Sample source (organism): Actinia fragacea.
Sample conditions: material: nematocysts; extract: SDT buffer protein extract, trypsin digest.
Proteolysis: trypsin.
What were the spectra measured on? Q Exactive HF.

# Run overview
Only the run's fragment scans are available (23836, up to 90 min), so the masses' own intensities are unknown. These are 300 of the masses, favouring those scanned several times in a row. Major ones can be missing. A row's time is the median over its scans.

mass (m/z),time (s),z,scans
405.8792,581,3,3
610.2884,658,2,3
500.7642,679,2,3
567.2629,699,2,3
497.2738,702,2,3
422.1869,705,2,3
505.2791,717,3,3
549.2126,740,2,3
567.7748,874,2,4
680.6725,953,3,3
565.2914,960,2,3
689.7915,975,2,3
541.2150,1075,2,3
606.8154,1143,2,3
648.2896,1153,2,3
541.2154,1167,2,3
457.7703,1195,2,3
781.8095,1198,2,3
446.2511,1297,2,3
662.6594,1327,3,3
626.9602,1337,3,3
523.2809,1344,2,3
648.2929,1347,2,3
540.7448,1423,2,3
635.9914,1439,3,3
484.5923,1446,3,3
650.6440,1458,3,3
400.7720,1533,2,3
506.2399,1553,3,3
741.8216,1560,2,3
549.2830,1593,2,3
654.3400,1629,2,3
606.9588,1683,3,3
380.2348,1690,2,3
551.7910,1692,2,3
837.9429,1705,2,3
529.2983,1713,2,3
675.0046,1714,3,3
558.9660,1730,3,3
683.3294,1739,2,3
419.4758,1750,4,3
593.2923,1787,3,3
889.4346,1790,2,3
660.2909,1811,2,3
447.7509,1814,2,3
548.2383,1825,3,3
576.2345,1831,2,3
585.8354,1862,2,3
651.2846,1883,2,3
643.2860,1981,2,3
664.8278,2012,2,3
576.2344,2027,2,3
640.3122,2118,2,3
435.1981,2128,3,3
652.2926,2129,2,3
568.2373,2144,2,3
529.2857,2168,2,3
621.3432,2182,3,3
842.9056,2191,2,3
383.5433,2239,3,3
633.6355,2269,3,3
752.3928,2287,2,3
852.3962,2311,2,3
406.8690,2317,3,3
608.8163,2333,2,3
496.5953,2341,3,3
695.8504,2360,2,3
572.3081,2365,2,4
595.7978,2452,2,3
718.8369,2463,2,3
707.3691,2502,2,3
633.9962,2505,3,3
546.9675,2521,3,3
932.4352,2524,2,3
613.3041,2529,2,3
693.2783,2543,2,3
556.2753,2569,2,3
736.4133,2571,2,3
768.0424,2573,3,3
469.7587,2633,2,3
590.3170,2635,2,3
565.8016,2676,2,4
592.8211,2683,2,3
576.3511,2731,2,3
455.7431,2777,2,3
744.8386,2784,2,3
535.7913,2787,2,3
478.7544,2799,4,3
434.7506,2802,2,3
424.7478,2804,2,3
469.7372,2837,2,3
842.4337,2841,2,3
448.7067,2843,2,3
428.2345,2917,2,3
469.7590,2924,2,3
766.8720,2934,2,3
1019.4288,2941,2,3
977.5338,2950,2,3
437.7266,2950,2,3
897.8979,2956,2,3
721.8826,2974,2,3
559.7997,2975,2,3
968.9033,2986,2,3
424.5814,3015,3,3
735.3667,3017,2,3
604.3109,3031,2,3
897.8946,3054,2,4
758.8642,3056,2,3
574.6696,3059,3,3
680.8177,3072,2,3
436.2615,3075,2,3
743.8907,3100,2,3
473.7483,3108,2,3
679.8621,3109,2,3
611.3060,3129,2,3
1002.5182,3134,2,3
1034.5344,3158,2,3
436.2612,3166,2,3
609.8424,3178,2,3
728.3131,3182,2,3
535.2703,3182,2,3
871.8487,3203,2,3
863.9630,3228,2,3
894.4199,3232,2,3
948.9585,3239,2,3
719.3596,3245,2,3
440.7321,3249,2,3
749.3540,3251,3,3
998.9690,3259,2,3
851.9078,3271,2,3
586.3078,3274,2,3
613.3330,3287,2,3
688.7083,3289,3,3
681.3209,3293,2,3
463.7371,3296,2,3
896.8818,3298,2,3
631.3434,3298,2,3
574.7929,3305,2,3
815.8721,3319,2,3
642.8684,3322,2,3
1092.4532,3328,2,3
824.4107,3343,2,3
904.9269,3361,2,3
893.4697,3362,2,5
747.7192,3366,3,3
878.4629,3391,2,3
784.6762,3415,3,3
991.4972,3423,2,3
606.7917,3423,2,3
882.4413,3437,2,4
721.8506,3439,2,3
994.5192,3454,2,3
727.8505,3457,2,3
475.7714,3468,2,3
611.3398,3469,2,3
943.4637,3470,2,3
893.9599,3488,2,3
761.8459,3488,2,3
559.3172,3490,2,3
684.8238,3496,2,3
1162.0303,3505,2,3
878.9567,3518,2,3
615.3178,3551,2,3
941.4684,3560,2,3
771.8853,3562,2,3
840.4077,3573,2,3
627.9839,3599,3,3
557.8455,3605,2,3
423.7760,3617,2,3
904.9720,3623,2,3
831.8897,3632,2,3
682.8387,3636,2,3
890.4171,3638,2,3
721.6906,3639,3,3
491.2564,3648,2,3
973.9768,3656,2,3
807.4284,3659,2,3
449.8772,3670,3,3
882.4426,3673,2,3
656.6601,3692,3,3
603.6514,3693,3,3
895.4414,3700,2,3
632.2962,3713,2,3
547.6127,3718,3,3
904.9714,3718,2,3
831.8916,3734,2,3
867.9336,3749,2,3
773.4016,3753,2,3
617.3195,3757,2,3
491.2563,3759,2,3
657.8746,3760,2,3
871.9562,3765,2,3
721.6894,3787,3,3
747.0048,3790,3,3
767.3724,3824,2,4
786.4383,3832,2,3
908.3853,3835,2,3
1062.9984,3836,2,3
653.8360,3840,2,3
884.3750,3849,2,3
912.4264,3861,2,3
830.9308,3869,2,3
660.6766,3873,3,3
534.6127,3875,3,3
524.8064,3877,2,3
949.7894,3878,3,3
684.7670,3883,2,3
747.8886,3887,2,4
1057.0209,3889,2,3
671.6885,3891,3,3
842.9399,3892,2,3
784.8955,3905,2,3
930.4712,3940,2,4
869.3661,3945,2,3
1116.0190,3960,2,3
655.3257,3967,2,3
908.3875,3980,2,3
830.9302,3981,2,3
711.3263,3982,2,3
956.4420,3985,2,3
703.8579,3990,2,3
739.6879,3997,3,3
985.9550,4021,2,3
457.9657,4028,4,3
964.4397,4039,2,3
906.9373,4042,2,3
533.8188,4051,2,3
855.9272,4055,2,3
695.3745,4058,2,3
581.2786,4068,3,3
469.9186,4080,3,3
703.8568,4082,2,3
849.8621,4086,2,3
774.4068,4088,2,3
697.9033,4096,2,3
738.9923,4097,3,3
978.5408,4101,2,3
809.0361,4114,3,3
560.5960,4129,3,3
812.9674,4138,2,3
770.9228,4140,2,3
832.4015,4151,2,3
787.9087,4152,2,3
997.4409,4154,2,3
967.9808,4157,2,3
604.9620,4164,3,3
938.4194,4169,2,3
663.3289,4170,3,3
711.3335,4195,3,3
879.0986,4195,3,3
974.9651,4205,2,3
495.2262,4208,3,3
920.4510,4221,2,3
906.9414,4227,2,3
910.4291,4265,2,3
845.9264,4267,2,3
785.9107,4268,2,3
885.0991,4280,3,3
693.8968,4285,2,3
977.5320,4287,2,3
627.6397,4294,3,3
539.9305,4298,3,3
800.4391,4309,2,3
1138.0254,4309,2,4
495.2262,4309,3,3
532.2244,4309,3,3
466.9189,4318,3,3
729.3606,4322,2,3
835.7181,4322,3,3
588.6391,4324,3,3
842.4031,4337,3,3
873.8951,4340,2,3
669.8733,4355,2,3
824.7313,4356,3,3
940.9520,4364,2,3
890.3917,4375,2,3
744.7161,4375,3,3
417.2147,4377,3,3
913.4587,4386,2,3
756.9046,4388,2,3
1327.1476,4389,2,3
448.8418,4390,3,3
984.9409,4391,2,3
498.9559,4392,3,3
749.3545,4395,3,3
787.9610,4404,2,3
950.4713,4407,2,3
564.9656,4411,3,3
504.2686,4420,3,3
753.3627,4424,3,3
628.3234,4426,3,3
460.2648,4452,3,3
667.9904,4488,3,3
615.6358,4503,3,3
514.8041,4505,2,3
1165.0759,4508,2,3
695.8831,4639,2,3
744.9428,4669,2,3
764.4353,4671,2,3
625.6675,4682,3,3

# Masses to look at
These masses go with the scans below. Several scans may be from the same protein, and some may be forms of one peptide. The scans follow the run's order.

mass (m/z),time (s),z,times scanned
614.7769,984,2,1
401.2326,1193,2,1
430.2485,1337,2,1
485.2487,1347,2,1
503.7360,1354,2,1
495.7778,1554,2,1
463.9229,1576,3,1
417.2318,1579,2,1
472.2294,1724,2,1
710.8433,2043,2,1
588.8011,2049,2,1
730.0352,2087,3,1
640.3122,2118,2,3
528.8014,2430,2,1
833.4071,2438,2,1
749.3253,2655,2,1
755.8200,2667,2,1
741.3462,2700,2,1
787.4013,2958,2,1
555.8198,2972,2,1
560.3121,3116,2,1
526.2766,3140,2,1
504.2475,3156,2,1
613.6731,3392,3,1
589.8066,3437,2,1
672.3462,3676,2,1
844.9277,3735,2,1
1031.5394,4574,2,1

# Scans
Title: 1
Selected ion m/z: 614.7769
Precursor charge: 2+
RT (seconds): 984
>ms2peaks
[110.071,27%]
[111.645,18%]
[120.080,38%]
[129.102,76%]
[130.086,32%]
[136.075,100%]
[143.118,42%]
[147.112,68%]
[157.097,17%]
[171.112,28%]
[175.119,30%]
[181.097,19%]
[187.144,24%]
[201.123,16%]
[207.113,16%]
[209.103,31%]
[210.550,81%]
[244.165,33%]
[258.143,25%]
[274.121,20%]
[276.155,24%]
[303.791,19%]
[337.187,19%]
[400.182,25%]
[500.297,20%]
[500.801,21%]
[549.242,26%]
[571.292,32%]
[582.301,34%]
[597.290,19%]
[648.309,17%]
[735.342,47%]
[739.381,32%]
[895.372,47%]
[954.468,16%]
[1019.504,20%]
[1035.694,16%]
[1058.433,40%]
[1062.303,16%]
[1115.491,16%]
Peptide candidates:
1. VAYC(+57.02)SVNC(+57.02)QK [0.99]
From: Ankyrin repeat and MYND domain-containing protein 2-like (LOC116305670, A0A6P8IZY0, Actinia tenebrosa)
Assigned peaks: 129.102 [y1-H2O], 130.086 [y1-NH3], 136.075 [immonium Y], 143.118 [a2], 147.112 [y1], 171.112 [b2], 258.143 [y2-NH3], 549.242 [y4], 648.309 [y5], 735.342 [y6], 895.372 [y7], 1058.433 [y8]

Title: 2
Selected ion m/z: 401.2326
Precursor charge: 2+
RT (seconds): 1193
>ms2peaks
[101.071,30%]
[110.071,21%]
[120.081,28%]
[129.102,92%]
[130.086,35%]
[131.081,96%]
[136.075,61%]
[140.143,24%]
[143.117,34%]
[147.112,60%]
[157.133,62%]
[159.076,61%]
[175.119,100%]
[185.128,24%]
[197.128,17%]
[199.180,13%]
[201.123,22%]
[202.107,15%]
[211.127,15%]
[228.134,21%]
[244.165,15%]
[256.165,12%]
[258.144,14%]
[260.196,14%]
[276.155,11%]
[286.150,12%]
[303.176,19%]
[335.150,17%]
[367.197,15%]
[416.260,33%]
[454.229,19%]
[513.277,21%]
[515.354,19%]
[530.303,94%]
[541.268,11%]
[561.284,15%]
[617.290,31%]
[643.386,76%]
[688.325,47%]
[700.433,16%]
Peptide candidates:
1. SALNIQR [0.99]
From: Glutathione S-transferase DHAR1, mitochondrial-like (LOC116304405, A0A6P8IUZ5, Actinia tenebrosa)
Assigned peaks: 101.071 [immonium Q], 131.081 [a2], 159.076 [b2], 175.119 [y1], 244.165 [a3], 286.150 [y2-NH3], 303.176 [y2], 416.260 [y3], 513.277 [y4-NH3], 530.303 [y4], 643.386 [y5]

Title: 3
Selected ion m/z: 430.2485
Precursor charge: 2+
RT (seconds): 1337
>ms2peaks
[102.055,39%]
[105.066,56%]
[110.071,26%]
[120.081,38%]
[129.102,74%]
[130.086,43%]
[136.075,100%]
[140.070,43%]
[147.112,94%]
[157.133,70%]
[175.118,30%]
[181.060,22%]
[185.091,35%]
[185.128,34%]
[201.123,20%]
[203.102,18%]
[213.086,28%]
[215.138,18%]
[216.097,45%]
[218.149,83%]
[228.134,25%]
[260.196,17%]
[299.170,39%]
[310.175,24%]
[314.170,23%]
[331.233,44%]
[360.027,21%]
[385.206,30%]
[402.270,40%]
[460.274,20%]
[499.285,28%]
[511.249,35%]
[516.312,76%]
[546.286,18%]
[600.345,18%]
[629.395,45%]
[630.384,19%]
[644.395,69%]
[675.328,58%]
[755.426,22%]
Peptide candidates:
1. SQAIEALK [0.99]
From: Lysine--tRNA ligase (LOC116286735, A0A6P8GY45, Actinia tenebrosa)
Assigned peaks: 102.055 [immonium E], 129.102 [y1-H2O], 130.086 [y1-NH3], 147.112 [y1], 216.097 [b2], 260.196 [y2], 314.170 [AIE internal], 331.233 [y3], 385.206 [AIEA internal], 460.274 [y4], 511.249 [b5-H2O], 644.395 [y6], 755.426 [y7-NH3]

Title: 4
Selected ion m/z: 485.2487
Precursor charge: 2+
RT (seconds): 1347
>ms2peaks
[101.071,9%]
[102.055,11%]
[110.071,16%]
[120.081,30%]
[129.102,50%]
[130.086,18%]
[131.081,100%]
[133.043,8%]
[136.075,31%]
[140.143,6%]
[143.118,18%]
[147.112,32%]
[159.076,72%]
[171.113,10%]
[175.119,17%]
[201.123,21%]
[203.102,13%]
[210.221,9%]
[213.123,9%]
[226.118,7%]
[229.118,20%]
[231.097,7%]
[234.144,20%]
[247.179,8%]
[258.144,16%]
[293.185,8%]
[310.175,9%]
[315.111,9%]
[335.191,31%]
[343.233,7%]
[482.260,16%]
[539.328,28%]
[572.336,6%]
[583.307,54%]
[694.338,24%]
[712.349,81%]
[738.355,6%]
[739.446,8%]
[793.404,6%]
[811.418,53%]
Peptide candidates:
1. SAVETFTSK [0.99]
From: Calcium homeostasis modulator protein 5-like (LOC116301461, A0A6P8IIN2, Actinia tenebrosa)
Assigned peaks: 102.055 [immonium E], 120.081 [immonium F], 129.102 [y1-H2O], 130.086 [y1-NH3], 131.081 [a2], 143.118 [AV-CO internal], 147.112 [y1], 159.076 [b2], 171.113 [AV internal], 201.123 [VE-CO internal], 203.102 [ET-CO internal], 229.118 [VE internal], 231.097 [ET internal], 234.144 [y2], 258.144 [b3], 335.191 [y3], 482.260 [y4], 583.307 [y5], 694.338 [y6-H2O], 712.349 [y6], 793.404 [y7-H2O], 811.418 [y7]

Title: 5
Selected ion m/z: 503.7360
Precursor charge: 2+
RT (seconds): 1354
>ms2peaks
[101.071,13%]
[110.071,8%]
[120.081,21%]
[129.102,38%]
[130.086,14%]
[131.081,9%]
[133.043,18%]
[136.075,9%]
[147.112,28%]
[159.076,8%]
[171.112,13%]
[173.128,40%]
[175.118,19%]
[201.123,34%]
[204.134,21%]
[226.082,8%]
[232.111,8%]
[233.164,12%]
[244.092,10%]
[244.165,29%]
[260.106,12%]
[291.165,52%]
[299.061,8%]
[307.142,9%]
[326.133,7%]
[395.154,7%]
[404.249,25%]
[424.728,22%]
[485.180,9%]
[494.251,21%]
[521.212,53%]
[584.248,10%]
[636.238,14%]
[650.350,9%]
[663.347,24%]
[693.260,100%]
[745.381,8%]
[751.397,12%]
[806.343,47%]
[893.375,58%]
Peptide candidates:
1. ISIGDGC(+57.02)ER [0.99]
From: Metalloendopeptidase (LOC116305783, A0A6P8J1E2, Actinia tenebrosa)
Assigned peaks: 133.043 [immonium C(cam)], 171.112 [IG internal], 173.128 [a2], 175.118 [y1], 201.123 [b2], 521.212 [y4], 636.238 [y5], 693.260 [y6], 806.343 [y7], 893.375 [y8]

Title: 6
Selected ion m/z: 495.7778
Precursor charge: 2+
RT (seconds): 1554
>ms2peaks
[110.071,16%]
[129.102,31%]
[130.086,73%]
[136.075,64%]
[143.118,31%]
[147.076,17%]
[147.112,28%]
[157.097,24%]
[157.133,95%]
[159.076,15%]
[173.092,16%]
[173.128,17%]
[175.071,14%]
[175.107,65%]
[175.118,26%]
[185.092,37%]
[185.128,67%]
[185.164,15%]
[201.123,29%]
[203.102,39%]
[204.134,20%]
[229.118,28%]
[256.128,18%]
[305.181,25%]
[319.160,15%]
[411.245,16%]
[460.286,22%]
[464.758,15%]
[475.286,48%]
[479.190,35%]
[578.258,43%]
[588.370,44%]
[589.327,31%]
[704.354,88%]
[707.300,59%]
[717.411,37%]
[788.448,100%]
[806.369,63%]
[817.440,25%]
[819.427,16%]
Peptide candidates:
1. TTAEIGLGTK [0.99]
From: Heat shock 70 kDa protein 4-like isoform X1 (LOC116299018, A0A6P8I4K5, Actinia tenebrosa)
Assigned peaks: 129.102 [y1-H2O], 130.086 [y1-NH3], 147.112 [y1], 175.107 [a2], 185.092 [b2-H2O], 203.102 [b2], 256.128 [b3-H2O], 305.181 [y3], 475.286 [y5], 588.370 [y6], 717.411 [y7], 788.448 [y8]
Apparently also in the isolation window: ALVEVC(+57.02)DGK (2+, m/z 495.75): 185.128 [b2], 204.134 [y2], 319.160 [y3], 479.190 [y4], 578.258 [y5], 707.300 [y6], 806.369 [y7]

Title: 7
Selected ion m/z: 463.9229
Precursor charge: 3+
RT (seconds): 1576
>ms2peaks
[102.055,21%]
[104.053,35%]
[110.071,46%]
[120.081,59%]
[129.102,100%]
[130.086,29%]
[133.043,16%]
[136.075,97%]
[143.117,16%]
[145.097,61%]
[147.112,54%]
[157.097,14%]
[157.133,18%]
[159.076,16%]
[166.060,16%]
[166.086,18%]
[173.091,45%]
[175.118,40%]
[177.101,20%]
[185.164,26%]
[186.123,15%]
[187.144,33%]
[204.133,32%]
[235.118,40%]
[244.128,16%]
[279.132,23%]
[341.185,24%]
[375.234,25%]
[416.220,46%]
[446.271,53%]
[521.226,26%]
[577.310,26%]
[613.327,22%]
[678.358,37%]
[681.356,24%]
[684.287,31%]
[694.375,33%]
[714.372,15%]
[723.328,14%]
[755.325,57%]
Peptide candidates:
1. ASGKPTAVTMAISR [0.99]
From: Betaine--homocysteine S-methyltransferase 1-like (LOC116301137, A0A6P8IGY4, Actinia tenebrosa)
Assigned peaks: 104.053 [immonium M], 159.076 [b2], 175.118 [y1], 375.234 [y3], 416.220 [y8-NH3++], 446.271 [y4], 577.310 [y5], 613.327 [b7], 678.358 [y6]

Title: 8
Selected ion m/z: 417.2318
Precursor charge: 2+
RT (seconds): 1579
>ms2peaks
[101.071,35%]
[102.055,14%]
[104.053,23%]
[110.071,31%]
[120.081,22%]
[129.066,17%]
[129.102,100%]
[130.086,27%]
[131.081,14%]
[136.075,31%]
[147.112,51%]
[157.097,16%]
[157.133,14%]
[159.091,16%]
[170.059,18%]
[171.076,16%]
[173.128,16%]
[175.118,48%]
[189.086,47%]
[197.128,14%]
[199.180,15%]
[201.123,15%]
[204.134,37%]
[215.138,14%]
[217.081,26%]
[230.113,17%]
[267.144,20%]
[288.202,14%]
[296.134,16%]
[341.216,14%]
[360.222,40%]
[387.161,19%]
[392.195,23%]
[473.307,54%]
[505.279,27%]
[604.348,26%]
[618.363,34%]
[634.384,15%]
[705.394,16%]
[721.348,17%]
Peptide candidates:
1. GATMLGVGK [0.99]
From: Uncharacterized protein LOC116287325 (LOC116287325, A0A6P8H330, Actinia tenebrosa)
Assigned peaks: 101.071 [a2], 104.053 [immonium M], 129.066 [b2], 129.102 [y1-H2O], 130.086 [y1-NH3], 147.112 [y1], 204.134 [y2], 230.113 [b3], 360.222 [y4], 473.307 [y5], 604.348 [y6], 705.394 [y7]

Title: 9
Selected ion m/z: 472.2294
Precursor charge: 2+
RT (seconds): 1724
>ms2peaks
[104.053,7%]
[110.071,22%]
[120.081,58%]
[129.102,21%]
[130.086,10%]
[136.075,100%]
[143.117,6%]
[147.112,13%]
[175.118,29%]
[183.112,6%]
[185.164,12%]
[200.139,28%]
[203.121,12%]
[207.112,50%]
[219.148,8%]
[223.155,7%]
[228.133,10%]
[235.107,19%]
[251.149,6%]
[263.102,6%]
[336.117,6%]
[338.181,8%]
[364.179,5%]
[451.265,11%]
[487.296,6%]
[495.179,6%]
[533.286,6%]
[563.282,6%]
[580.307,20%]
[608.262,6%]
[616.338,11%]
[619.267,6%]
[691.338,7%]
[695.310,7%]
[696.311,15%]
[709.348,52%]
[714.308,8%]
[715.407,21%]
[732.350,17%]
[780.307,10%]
Peptide candidates:
1. AYEELYR [0.99]
From: Uncharacterized methyltransferase-like C25B8.10 isoform X1 (LOC116290376, A0A6P8H9Y5, Actinia tenebrosa)
Assigned peaks: 136.075 [immonium Y], 175.118 [y1], 207.112 [a2], 235.107 [b2], 338.181 [y2], 451.265 [y3], 563.282 [y4-NH3], 580.307 [y4], 691.338 [y5-H2O], 709.348 [y5]

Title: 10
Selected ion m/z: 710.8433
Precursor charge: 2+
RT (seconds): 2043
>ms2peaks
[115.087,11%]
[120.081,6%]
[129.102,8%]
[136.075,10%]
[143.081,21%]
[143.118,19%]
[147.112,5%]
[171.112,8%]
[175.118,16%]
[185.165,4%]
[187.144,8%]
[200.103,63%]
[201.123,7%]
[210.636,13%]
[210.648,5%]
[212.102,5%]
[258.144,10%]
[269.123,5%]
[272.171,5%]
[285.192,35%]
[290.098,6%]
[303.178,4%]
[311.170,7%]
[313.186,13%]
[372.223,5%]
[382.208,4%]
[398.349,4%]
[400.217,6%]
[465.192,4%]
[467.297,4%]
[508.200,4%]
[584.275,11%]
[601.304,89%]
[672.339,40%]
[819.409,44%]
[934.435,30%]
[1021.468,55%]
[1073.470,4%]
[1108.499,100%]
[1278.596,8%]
Peptide candidates:
1. AAGLSSDFAPNSQR [0.99]
From: Uncharacterized protein LOC116300962 (LOC116300962, A0A6P8IGE0, Actinia tenebrosa)
Assigned peaks: 115.087 [a2], 120.081 [immonium F], 143.081 [b2], 143.118 [GL-CO internal], 171.112 [GL internal], 175.118 [y1], 200.103 [b3], 201.123 [LS internal], 212.102 [PN internal], 258.144 [GLS internal], 285.192 [a4], 290.098 [SSD internal], 303.178 [y2], 313.186 [b4], 372.223 [a5], 382.208 [b5-H2O], 400.217 [b5], 601.304 [y5], 672.339 [y6], 819.409 [y7], 934.435 [y8], 1021.468 [y9], 1108.499 [y10], 1278.596 [y12]

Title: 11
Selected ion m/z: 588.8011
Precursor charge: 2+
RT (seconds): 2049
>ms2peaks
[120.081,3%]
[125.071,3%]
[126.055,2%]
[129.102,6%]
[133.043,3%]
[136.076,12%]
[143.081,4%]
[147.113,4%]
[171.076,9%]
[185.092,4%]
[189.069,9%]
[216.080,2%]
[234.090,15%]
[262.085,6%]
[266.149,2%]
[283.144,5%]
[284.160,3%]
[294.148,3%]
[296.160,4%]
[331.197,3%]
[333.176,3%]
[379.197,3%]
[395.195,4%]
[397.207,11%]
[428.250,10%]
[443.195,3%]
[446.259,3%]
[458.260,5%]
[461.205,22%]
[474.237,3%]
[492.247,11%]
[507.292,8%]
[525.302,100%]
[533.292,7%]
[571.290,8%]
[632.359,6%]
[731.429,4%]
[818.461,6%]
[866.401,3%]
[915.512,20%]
Peptide candidates:
1. C(+57.02)TPSVVSLGEK [0.99]
From: Heat shock 70 kDa protein 4-like isoform X1 (LOC116299018, A0A6P8I4K5, Actinia tenebrosa)
Assigned peaks: 129.102 [y1-H2O], 133.043 [a1], 147.113 [y1], 234.090 [a2], 262.085 [b2], 266.149 [PSV-H2O internal], 284.160 [PSV internal], 333.176 [y3], 428.250 [y4-H2O], 446.259 [y4], 458.260 [y9++], 533.292 [y5], 632.359 [y6], 731.429 [y7], 818.461 [y8], 915.512 [y9]

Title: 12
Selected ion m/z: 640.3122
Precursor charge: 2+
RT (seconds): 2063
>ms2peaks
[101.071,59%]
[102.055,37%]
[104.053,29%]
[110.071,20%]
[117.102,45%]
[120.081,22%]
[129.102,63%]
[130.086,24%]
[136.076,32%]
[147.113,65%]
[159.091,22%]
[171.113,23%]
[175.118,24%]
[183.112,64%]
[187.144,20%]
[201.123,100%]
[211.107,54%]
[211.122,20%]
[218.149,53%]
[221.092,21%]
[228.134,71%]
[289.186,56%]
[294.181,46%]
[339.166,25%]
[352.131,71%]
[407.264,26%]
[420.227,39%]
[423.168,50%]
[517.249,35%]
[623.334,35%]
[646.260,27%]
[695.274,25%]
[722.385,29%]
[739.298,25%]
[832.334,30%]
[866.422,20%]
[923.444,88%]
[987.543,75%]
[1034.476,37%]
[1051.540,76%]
Peptide candidates:
1. EVQGNESELFK [0.99]
From: Gelsolin-like protein 1 (LOC116300247, A0A6P8IE69, Actinia tenebrosa)
Assigned peaks: 101.071 [immonium Q], 102.055 [a1], 120.081 [immonium F], 129.102 [y1-H2O], 130.086 [y1-NH3], 147.113 [y1], 201.123 [a2], 211.107 [b2-H2O], 294.181 [y2], 339.166 [b3-H2O], 407.264 [y3], 517.249 [y9-H2O++], 623.334 [y5], 866.422 [y7], 923.444 [y8], 1034.476 [y9-NH3]

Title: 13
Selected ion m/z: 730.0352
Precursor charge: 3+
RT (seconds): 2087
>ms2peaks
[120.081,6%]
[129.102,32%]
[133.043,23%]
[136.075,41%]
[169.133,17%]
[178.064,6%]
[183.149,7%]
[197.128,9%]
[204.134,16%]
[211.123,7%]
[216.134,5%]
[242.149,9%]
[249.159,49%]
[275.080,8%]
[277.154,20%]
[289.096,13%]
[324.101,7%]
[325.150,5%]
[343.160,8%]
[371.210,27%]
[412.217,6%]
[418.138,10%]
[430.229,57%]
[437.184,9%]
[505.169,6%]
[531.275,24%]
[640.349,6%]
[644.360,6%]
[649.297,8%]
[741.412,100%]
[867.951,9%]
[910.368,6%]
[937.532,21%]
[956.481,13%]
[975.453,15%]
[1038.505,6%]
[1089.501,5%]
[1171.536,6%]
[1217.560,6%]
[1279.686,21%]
Peptide candidates:
1. LYSQESKPGC(+57.02)TPVPITPEGK [0.90]
From: Uncharacterized protein LOC116297910 (LOC116297910, A0A6P8I3Q6, Actinia tenebrosa)
Assigned peaks: 129.102 [y1-H2O], 133.043 [immonium C(cam)], 136.075 [immonium Y], 169.133 [PV-CO internal], 197.128 [PV internal], 204.134 [y2], 216.134 [SK internal], 249.159 [a2], 277.154 [b2], 371.210 [y7++], 412.217 [y4-H2O], 430.229 [y4], 531.275 [y5], 644.360 [y6], 741.412 [y7], 937.532 [y9], 956.481 [y18++]

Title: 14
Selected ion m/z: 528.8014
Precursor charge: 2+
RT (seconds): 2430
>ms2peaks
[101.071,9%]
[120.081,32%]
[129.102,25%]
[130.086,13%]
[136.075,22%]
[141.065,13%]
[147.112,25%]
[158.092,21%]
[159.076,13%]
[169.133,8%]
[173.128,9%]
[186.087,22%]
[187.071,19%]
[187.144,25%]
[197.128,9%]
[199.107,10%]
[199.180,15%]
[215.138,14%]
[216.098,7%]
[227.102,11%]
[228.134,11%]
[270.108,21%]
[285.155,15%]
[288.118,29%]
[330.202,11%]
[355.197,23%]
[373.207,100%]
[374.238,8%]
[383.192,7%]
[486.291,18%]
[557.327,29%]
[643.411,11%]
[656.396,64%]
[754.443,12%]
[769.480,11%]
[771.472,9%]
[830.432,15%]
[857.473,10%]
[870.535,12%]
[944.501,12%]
Peptide candidates:
1. ADTIVALPEK [0.99]
From: Uncharacterized protein LOC116287325 (LOC116287325, A0A6P8H330, Actinia tenebrosa)
Assigned peaks: 129.102 [y1-H2O], 130.086 [y1-NH3], 147.112 [y1], 159.076 [a2], 187.071 [b2], 187.144 [TI-CO internal], 197.128 [TI-H2O internal], 199.107 [PE-CO internal], 215.138 [TI internal], 227.102 [PE internal], 270.108 [b3-H2O], 288.118 [b3], 355.197 [y3-H2O], 373.207 [y3], 383.192 [b4-H2O], 486.291 [y4], 557.327 [y5], 656.396 [y6], 769.480 [y7], 870.535 [y8]

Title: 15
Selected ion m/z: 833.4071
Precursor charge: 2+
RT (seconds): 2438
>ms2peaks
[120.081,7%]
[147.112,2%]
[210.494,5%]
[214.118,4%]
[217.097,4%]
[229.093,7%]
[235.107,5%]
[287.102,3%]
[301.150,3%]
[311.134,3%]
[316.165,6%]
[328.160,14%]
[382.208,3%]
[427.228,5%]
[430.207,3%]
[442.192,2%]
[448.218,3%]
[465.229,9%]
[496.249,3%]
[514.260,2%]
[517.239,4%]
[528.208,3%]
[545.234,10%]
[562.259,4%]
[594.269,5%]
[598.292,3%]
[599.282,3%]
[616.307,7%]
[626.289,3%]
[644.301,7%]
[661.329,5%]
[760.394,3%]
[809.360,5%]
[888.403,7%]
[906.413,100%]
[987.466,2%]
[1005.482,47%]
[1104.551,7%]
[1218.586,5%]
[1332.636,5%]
Peptide candidates:
1. FSVNNVVPSQEGSSSK [0.99]
From: Heat shock 70 kDa protein 4-like isoform X1 (LOC116299018, A0A6P8I4K5, Actinia tenebrosa)
Assigned peaks: 120.081 [immonium F], 147.112 [y1], 214.118 [VN internal], 217.097 [b2-H2O], 229.093 [NN internal], 235.107 [b2], 301.150 [SVN internal], 316.165 [b3-H2O], 328.160 [VNN internal], 427.228 [VNNV internal], 430.207 [b4-H2O], 442.192 [PSQE internal], 448.218 [b4], 465.229 [y5], 545.234 [b5-NH3], 562.259 [b5], 594.269 [y6], 644.301 [b6-NH3], 661.329 [b6], 760.394 [b7], 809.360 [y8], 888.403 [y9-H2O], 906.413 [y9], 987.466 [y10-H2O], 1005.482 [y10], 1104.551 [y11], 1218.586 [y12], 1332.636 [y13]

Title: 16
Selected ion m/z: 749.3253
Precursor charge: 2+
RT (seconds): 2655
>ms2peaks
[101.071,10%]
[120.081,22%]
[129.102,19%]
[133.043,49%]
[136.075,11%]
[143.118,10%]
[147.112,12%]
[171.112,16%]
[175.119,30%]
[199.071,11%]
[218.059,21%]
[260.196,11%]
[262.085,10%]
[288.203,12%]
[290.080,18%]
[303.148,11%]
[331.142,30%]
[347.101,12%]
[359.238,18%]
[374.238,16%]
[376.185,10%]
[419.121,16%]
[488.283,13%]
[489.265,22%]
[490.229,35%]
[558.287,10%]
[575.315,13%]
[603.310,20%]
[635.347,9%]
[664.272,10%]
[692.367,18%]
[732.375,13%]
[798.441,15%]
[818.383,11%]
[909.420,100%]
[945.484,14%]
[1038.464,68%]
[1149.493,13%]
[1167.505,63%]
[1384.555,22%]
Peptide candidates:
1. LGC(+57.02)EEC(+57.02)GGFEALR [0.99]
From: 3-phosphoinositide-dependent protein kinase 1 (LOC116298865, A0A6P8I406, Actinia tenebrosa)
Assigned peaks: 120.081 [immonium F], 133.043 [immonium C(cam)], 143.118 [a2], 171.112 [b2], 175.119 [y1], 218.059 [GC(+57.02) internal], 262.085 [C(+57.02)E-CO internal], 288.203 [y2], 290.080 [C(+57.02)E internal], 303.148 [a3], 331.142 [b3], 347.101 [GC(+57.02)E internal], 359.238 [y3], 419.121 [C(+57.02)EE internal], 488.283 [y4], 635.347 [y5], 664.272 [y11++], 692.367 [y6], 909.420 [y8], 1038.464 [y9], 1149.493 [y10-H2O], 1167.505 [y10], 1384.555 [y12]

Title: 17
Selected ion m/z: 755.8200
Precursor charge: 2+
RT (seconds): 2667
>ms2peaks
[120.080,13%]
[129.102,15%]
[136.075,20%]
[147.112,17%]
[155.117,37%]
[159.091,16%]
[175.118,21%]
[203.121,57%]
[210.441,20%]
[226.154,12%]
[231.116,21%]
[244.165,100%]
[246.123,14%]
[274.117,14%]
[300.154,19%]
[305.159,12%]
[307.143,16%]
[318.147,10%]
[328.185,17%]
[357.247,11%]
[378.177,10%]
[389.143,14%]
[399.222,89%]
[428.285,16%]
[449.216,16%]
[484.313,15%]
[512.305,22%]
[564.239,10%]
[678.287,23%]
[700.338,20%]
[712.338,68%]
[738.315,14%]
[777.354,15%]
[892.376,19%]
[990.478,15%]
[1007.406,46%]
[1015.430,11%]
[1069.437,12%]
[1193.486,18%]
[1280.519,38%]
Peptide candidates:
1. VMSWDDVNDAAC(+57.02)K [0.99]
From: Betaine--homocysteine S-methyltransferase 1-like (LOC116301137, A0A6P8IGY4, Actinia tenebrosa)
Assigned peaks: 129.102 [y1-H2O], 147.112 [y1], 159.091 [immonium W], 203.121 [a2], 231.116 [b2], 307.143 [y2], 318.147 [b3], 378.177 [y3], 389.143 [SWD internal], 449.216 [y4], 564.239 [y5], 678.287 [y6], 777.354 [y7], 892.376 [y8], 1007.406 [y9], 1193.486 [y10], 1280.519 [y11]

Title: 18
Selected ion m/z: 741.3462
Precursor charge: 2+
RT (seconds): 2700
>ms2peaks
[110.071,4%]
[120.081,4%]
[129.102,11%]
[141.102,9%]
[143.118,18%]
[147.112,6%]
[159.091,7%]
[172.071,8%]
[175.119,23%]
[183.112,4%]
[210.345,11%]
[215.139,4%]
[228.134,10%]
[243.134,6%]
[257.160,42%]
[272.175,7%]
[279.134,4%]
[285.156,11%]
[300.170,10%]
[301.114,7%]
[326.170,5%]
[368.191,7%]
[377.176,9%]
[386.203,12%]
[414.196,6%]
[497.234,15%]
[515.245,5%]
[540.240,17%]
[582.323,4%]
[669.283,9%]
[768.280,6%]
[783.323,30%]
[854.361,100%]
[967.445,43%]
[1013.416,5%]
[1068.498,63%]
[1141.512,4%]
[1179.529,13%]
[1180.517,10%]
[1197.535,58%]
Peptide candidates:
1. GGGIETIANEYSDR [0.99]
From: Heat shock 70 kDa protein 4-like isoform X1 (LOC116299018, A0A6P8I4K5, Actinia tenebrosa)
Assigned peaks: 172.071 [b3], 175.119 [y1], 215.139 [TI internal], 228.134 [GGI internal], 243.134 [IE internal], 257.160 [a4], 285.156 [b4], 377.176 [y3], 386.203 [a5], 414.196 [b5], 497.234 [b6-H2O], 515.245 [b6], 540.240 [y4], 669.283 [y5], 783.323 [y6], 854.361 [y7], 967.445 [y8], 1068.498 [y9], 1179.529 [y10-H2O], 1180.517 [y10-NH3], 1197.535 [y10]

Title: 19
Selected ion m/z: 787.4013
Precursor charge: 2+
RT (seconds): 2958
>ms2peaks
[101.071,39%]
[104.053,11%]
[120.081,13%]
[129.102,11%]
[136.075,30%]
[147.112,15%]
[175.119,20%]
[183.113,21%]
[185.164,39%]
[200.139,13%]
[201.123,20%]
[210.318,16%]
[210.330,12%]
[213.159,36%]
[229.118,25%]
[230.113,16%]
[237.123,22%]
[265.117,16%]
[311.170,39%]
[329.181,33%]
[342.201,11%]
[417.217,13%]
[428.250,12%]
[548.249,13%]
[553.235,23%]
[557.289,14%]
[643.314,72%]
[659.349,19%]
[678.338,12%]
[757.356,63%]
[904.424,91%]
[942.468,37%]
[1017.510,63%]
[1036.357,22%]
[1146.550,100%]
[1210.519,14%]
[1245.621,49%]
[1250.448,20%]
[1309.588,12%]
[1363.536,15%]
Peptide candidates:
1. VTQVELFNPENGAR [0.99]
From: Cochlin-like isoform X1 (LOC116287970, A0A6P8H2C5, Actinia tenebrosa)
Assigned peaks: 101.071 [immonium Q], 120.081 [immonium F], 175.119 [y1], 183.113 [b2-H2O], 201.123 [b2], 229.118 [VE internal], 230.113 [TQ internal], 311.170 [b3-H2O], 329.181 [b3], 342.201 [VEL internal], 417.217 [y4], 428.250 [b4], 557.289 [b5], 643.314 [y6], 678.338 [y12-H2O++], 757.356 [y7], 904.424 [y8], 1017.510 [y9], 1146.550 [y10], 1245.621 [y11]

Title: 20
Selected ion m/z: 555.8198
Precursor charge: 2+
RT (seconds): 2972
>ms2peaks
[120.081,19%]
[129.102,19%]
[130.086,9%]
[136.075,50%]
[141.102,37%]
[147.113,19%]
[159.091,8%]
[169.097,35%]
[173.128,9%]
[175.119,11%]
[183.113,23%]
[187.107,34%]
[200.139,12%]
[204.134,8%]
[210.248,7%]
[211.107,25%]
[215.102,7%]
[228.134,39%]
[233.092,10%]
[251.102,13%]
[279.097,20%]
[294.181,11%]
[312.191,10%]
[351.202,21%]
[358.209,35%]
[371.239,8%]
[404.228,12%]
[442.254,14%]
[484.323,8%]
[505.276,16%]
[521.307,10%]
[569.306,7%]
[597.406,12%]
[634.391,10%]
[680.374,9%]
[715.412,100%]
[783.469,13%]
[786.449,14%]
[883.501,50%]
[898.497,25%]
Peptide candidates:
1. LNPAPLTWAK [0.75]
Assigned peaks: 129.102 [y1-H2O], 130.086 [y1-NH3], 141.102 [PA-CO internal], 147.113 [y1], 159.091 [immonium W], 169.097 [PA internal], 200.139 [a2], 211.107 [b2-NH3], 228.134 [b2], 294.181 [PLT-H2O internal], 312.191 [PLT internal], 358.209 [y6++], 404.228 [y3], 442.254 [y8++], 505.276 [y4], 569.306 [PLTWA internal], 715.412 [y6], 786.449 [y7], 883.501 [y8]

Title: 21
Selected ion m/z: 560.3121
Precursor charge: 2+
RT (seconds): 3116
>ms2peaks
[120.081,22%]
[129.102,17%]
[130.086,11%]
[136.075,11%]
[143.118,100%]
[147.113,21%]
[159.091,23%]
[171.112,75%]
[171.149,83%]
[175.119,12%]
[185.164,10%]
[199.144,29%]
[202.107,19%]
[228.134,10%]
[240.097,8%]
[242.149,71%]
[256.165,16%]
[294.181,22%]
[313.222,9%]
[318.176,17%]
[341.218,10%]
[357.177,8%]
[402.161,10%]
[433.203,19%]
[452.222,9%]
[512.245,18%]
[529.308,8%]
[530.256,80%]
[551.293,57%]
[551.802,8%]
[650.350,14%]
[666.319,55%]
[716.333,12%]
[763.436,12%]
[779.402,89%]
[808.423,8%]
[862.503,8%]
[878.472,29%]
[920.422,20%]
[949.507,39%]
Peptide candidates:
1. GIAVLDVNYR [0.99]
From: Uncharacterized protein LOC116297910 (LOC116297910, A0A6P8I3Q6, Actinia tenebrosa)
Assigned peaks: 136.075 [immonium Y], 143.118 [a2], 171.112 [b2], 175.119 [y1], 242.149 [b3], 313.222 [a4], 341.218 [b4], 452.222 [y3], 551.293 [y4], 551.802 [precursor-NH3++], 666.319 [y5], 779.402 [y6], 878.472 [y7], 949.507 [y8]

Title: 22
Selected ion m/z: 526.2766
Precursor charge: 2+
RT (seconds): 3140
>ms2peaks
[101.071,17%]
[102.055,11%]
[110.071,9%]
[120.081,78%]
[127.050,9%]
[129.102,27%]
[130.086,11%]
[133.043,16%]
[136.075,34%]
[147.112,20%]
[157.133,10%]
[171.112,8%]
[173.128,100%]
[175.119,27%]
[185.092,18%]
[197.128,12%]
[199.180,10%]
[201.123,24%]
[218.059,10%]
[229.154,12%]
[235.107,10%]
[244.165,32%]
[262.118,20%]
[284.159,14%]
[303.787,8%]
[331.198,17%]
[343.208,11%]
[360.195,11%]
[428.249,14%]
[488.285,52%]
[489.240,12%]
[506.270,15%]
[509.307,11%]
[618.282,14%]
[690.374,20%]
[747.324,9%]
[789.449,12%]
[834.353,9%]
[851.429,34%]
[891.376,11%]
Peptide candidates:
1. TVDFTPPFK [0.50]
From: Lysine--tRNA ligase (LOC116286735, A0A6P8GY45, Actinia tenebrosa), if the peptide is right
Assigned peaks: 120.081 [immonium F], 129.102 [y1-H2O], 130.086 [y1-NH3], 147.112 [y1], 173.128 [a2], 201.123 [b2], 360.195 [y6-NH3++], 488.285 [y4], 851.429 [y7]

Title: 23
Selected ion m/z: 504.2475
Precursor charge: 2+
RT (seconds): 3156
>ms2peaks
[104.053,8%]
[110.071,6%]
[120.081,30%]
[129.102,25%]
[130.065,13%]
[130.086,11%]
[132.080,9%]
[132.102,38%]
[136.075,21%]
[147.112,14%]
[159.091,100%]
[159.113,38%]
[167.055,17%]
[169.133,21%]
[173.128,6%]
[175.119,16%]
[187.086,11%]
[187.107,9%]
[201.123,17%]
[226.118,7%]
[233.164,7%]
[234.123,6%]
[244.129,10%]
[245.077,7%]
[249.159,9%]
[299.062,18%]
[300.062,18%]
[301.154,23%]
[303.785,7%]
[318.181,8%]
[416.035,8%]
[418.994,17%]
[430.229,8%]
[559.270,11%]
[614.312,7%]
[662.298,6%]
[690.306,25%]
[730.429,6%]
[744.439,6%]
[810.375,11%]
Peptide candidates:
1. SVKDEMWI [0.99]
From: Uncharacterized protein LOC116306472 isoform X1 (LOC116306472, A0A6P8J2W0, Actinia tenebrosa)
Assigned peaks: 104.053 [immonium M], 132.102 [y1], 159.091 [immonium W], 159.113 [a2], 187.107 [b2], 318.181 [y2], 430.229 [b4], 559.270 [b5], 690.306 [b6]

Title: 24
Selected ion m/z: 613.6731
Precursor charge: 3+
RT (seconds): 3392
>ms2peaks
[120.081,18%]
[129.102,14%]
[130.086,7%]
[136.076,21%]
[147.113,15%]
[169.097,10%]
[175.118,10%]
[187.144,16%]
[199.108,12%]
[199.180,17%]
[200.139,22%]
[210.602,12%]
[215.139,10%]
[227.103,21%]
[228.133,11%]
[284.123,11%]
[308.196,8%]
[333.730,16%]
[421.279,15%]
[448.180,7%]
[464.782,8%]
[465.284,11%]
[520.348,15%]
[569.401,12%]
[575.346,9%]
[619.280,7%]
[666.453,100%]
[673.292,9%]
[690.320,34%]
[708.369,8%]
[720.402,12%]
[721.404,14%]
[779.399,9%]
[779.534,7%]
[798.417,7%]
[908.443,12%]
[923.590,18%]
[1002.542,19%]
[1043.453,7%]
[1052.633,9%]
Peptide candidates:
1. NKDFNAPEGSLPPLLVK [0.99]
From: Uncharacterized protein LOC116297910 (LOC116297910, A0A6P8I3Q6, Actinia tenebrosa)
Assigned peaks: 120.081 [immonium F], 129.102 [y1-H2O], 130.086 [y1-NH3], 147.113 [y1], 169.097 [AP internal], 199.108 [PE-CO internal], 227.103 [PE internal], 284.123 [PEG internal], 308.196 [LPP internal], 333.730 [y6++], 421.279 [LPPL internal], 448.180 [DFNA internal], 520.348 [PPLLV internal], 569.401 [y5], 575.346 [y11++], 619.280 [b5], 666.453 [y6], 673.292 [b6-NH3], 690.320 [b6], 779.534 [y7], 923.590 [y9], 1052.633 [y10]

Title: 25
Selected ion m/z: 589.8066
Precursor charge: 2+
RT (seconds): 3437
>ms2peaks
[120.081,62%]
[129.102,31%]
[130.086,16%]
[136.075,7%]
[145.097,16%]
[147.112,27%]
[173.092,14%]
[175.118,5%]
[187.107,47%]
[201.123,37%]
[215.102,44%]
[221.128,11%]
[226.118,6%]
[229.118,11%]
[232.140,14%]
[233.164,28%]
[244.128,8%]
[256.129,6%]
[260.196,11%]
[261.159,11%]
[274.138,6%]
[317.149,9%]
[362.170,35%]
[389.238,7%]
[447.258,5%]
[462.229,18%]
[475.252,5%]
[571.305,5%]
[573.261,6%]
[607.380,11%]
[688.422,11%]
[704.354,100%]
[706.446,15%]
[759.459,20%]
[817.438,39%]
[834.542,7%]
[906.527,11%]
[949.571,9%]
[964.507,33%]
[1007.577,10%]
Peptide candidates:
1. DVFILETEGR [0.99]
From: Gelsolin-like protein 1 (LOC116300247, A0A6P8IE69, Actinia tenebrosa)
Assigned peaks: 120.081 [immonium F], 175.118 [y1], 187.107 [a2], 215.102 [b2], 232.140 [y2], 233.164 [FI-CO internal], 261.159 [FI internal], 362.170 [b3], 447.258 [a4], 462.229 [y4], 475.252 [b4], 573.261 [y5-H2O], 704.354 [y6], 817.438 [y7], 964.507 [y8]
Apparently also in the isolation window: TATFAVSILEK (2+, m/z 590.34): 147.112 [y1], 173.092 [b2], 274.138 [b3], 389.238 [y3], 688.422 [y6], 759.459 [y7], 906.527 [y8], 1007.577 [y9]

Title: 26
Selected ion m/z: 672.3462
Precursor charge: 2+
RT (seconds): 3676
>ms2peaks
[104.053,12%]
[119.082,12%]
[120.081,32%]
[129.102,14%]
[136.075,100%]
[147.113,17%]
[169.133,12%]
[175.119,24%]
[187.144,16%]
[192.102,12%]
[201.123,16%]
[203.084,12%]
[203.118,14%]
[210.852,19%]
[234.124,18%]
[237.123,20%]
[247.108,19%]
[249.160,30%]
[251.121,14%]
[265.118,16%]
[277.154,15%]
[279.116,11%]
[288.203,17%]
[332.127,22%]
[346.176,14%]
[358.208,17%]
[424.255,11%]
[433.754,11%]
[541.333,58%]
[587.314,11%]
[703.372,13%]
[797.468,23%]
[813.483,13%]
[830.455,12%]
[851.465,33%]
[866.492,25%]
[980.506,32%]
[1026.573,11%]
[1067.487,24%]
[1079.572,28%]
Peptide candidates:
1. YTVESAEYLLR [0.99]
From: Uncharacterized methyltransferase-like C25B8.10 isoform X1 (LOC116290376, A0A6P8H9Y5, Actinia tenebrosa)
Assigned peaks: 136.075 [immonium Y], 175.119 [y1], 237.123 [a2], 247.108 [b2-H2O], 265.118 [b2], 288.203 [y2], 346.176 [b3-H2O], 851.465 [y7], 980.506 [y8], 1079.572 [y9]

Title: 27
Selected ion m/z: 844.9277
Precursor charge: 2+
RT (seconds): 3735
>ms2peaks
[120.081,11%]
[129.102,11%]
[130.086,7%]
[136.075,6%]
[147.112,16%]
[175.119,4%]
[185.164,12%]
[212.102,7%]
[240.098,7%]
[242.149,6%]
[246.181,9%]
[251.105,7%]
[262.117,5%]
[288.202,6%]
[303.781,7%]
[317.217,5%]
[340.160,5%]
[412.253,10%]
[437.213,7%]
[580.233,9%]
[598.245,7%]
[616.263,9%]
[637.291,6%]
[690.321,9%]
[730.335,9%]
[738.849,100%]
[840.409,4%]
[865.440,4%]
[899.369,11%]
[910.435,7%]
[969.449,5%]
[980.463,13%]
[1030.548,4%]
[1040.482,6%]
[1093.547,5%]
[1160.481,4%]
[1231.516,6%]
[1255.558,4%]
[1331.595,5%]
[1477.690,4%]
Peptide candidates:
1. IVPPNQAEMMFNAVK [0.99]
From: Uncharacterized protein LOC116297910 (LOC116297910, A0A6P8I3Q6, Actinia tenebrosa)
Assigned peaks: 120.081 [immonium F], 129.102 [y1-H2O], 130.086 [y1-NH3], 147.112 [y1], 185.164 [a2], 212.102 [PN internal], 246.181 [y2], 262.117 [FN internal], 317.217 [y3], 340.160 [PNQ internal], 437.213 [PPNQ internal], 637.291 [PPNQAE internal], 690.321 [y12++], 730.335 [y13-NH3++], 738.849 [y13++], 840.409 [y7], 969.449 [y8], 1040.482 [y9]

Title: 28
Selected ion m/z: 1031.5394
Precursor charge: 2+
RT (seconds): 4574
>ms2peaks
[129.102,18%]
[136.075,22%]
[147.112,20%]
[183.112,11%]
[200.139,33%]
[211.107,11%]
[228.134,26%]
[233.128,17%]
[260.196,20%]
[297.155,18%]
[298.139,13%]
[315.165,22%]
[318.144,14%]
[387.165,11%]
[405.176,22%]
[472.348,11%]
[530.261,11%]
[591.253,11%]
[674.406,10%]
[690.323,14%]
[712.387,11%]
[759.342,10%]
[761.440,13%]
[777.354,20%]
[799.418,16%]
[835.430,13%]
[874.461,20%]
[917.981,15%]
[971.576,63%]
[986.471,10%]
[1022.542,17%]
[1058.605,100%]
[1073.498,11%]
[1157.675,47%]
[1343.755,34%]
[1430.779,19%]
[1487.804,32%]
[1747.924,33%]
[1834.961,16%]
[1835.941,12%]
Peptide candidates:
1. QVSPYGSWVSPISSDLVIK [0.90]
From: Uncharacterized protein LOC116297910 (LOC116297910, A0A6P8I3Q6, Actinia tenebrosa)
Assigned peaks: 129.102 [y1-H2O], 136.075 [immonium Y], 147.112 [y1], 200.139 [a2], 211.107 [b2-NH3], 228.134 [b2], 260.196 [y2], 297.155 [b3-H2O], 298.139 [b3-NH3], 315.165 [b3], 318.144 [PYG internal], 405.176 [SPYG internal], 472.348 [y4], 591.253 [PYGSW internal], 674.406 [y6], 690.323 [PYGSWV internal], 761.440 [y7], 874.461 [y16++], 917.981 [y17++], 971.576 [y9], 986.471 [b9-H2O], 1022.542 [precursor-H2O++], 1058.605 [y10], 1073.498 [b10-H2O], 1157.675 [y11], 1343.755 [y12], 1430.779 [y13], 1487.804 [y14], 1747.924 [y16], 1834.961 [y17]

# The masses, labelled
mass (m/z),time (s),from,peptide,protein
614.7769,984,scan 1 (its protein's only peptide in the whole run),VAYC(+57.02)SVNC(+57.02)QK,Ankyrin repeat and MYND domain-containing protein 2-like (A0A6P8IZY0) (rests on one peptide)
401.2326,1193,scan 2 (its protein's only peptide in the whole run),SALNIQR,"Glutathione S-transferase DHAR1, mitochondrial-like (A0A6P8IUZ5) (rests on one peptide)"
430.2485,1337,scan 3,SQAIEALK,Lysine--tRNA ligase (A0A6P8GY45)
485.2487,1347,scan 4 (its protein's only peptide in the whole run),SAVETFTSK,Calcium homeostasis modulator protein 5-like (A0A6P8IIN2) (rests on one peptide)
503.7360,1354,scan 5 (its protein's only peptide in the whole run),ISIGDGC(+57.02)ER,Metalloendopeptidase (A0A6P8J1E2) (rests on one peptide)
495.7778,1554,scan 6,TTAEIGLGTK,Heat shock 70 kDa protein 4-like isoform X1 (A0A6P8I4K5)
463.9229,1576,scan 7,ASGKPTAVTMAISR,Betaine--homocysteine S-methyltransferase 1-like (A0A6P8IGY4)
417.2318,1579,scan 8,GATMLGVGK,Uncharacterized protein LOC116287325 (A0A6P8H330)
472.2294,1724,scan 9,AYEELYR,Uncharacterized methyltransferase-like C25B8.10 isoform X1 (A0A6P8H9Y5)
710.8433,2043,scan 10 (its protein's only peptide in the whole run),AAGLSSDFAPNSQR,Uncharacterized protein LOC116300962 (A0A6P8IGE0) (rests on one peptide)
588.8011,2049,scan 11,C(+57.02)TPSVVSLGEK,Heat shock 70 kDa protein 4-like isoform X1 (A0A6P8I4K5)
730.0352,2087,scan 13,LYSQESKPGC(+57.02)TPVPITPEGK,Uncharacterized protein LOC116297910 (A0A6P8I3Q6)
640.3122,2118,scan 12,EVQGNESELFK,Gelsolin-like protein 1 (A0A6P8IE69)
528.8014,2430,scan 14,ADTIVALPEK,Uncharacterized protein LOC116287325 (A0A6P8H330)
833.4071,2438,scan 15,FSVNNVVPSQEGSSSK,Heat shock 70 kDa protein 4-like isoform X1 (A0A6P8I4K5)
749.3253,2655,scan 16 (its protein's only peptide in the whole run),LGC(+57.02)EEC(+57.02)GGFEALR,3-phosphoinositide-dependent protein kinase 1 (A0A6P8I406) (rests on one peptide)
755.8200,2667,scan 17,VMSWDDVNDAAC(+57.02)K,Betaine--homocysteine S-methyltransferase 1-like (A0A6P8IGY4)
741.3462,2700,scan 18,GGGIETIANEYSDR,Heat shock 70 kDa protein 4-like isoform X1 (A0A6P8I4K5)
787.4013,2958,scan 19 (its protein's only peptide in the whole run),VTQVELFNPENGAR,Cochlin-like isoform X1 (A0A6P8H2C5) (rests on one peptide)
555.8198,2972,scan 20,LNPAPLTWAK (uncertain),-
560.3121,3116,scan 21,GIAVLDVNYR,Uncharacterized protein LOC116297910 (A0A6P8I3Q6)
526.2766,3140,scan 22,TVDFTPPFK (only a guess),"Lysine--tRNA ligase (A0A6P8GY45), if the peptide is right"
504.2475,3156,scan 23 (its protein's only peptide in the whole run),SVKDEMWI,Uncharacterized protein LOC116306472 isoform X1 (A0A6P8J2W0) (rests on one peptide)
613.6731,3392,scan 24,NKDFNAPEGSLPPLLVK,Uncharacterized protein LOC116297910 (A0A6P8I3Q6)
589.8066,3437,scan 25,DVFILETEGR,Gelsolin-like protein 1 (A0A6P8IE69)
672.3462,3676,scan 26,YTVESAEYLLR,Uncharacterized methyltransferase-like C25B8.10 isoform X1 (A0A6P8H9Y5)
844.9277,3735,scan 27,IVPPNQAEMMFNAVK,Uncharacterized protein LOC116297910 (A0A6P8I3Q6)
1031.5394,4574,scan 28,QVSPYGSWVSPISSDLVIK,Uncharacterized protein LOC116297910 (A0A6P8I3Q6)

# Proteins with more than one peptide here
- Scans 6, 11, 15 and 18: 4 peptides of Heat shock 70 kDa protein 4-like isoform X1 (LOC116299018, A0A6P8I4K5, Actinia tenebrosa). These scans cover residues 20-44, 127-136 and 460-475 of its 843 residues.
- Scans 7 and 17: 2 peptides of Betaine--homocysteine S-methyltransferase 1-like (LOC116301137, A0A6P8IGY4, Actinia tenebrosa). These scans cover residues 83-95 and 169-182 of its 369 residues.
- Scans 8 and 14: 2 peptides of Uncharacterized protein LOC116287325 (LOC116287325, A0A6P8H330, Actinia tenebrosa). These scans cover residues 244-253 and 307-315 of its 896 residues.
- Scans 9 and 26: 2 peptides of Uncharacterized methyltransferase-like C25B8.10 isoform X1 (LOC116290376, A0A6P8H9Y5, Actinia tenebrosa). These scans cover residues 44-54 and 157-163 of its 299 residues.
- Scans 12 and 25: 2 peptides of Gelsolin-like protein 1 (LOC116300247, A0A6P8IE69, Actinia tenebrosa). These scans cover residues 130-140 and 307-316 of its 368 residues.
- Scans 13, 21, 24, 27 and 28: 5 peptides of Uncharacterized protein LOC116297910 (LOC116297910, A0A6P8I3Q6, Actinia tenebrosa). These scans cover residues 4-22, 104-123, 402-418, 442-451 and 584-598 of its 654 residues.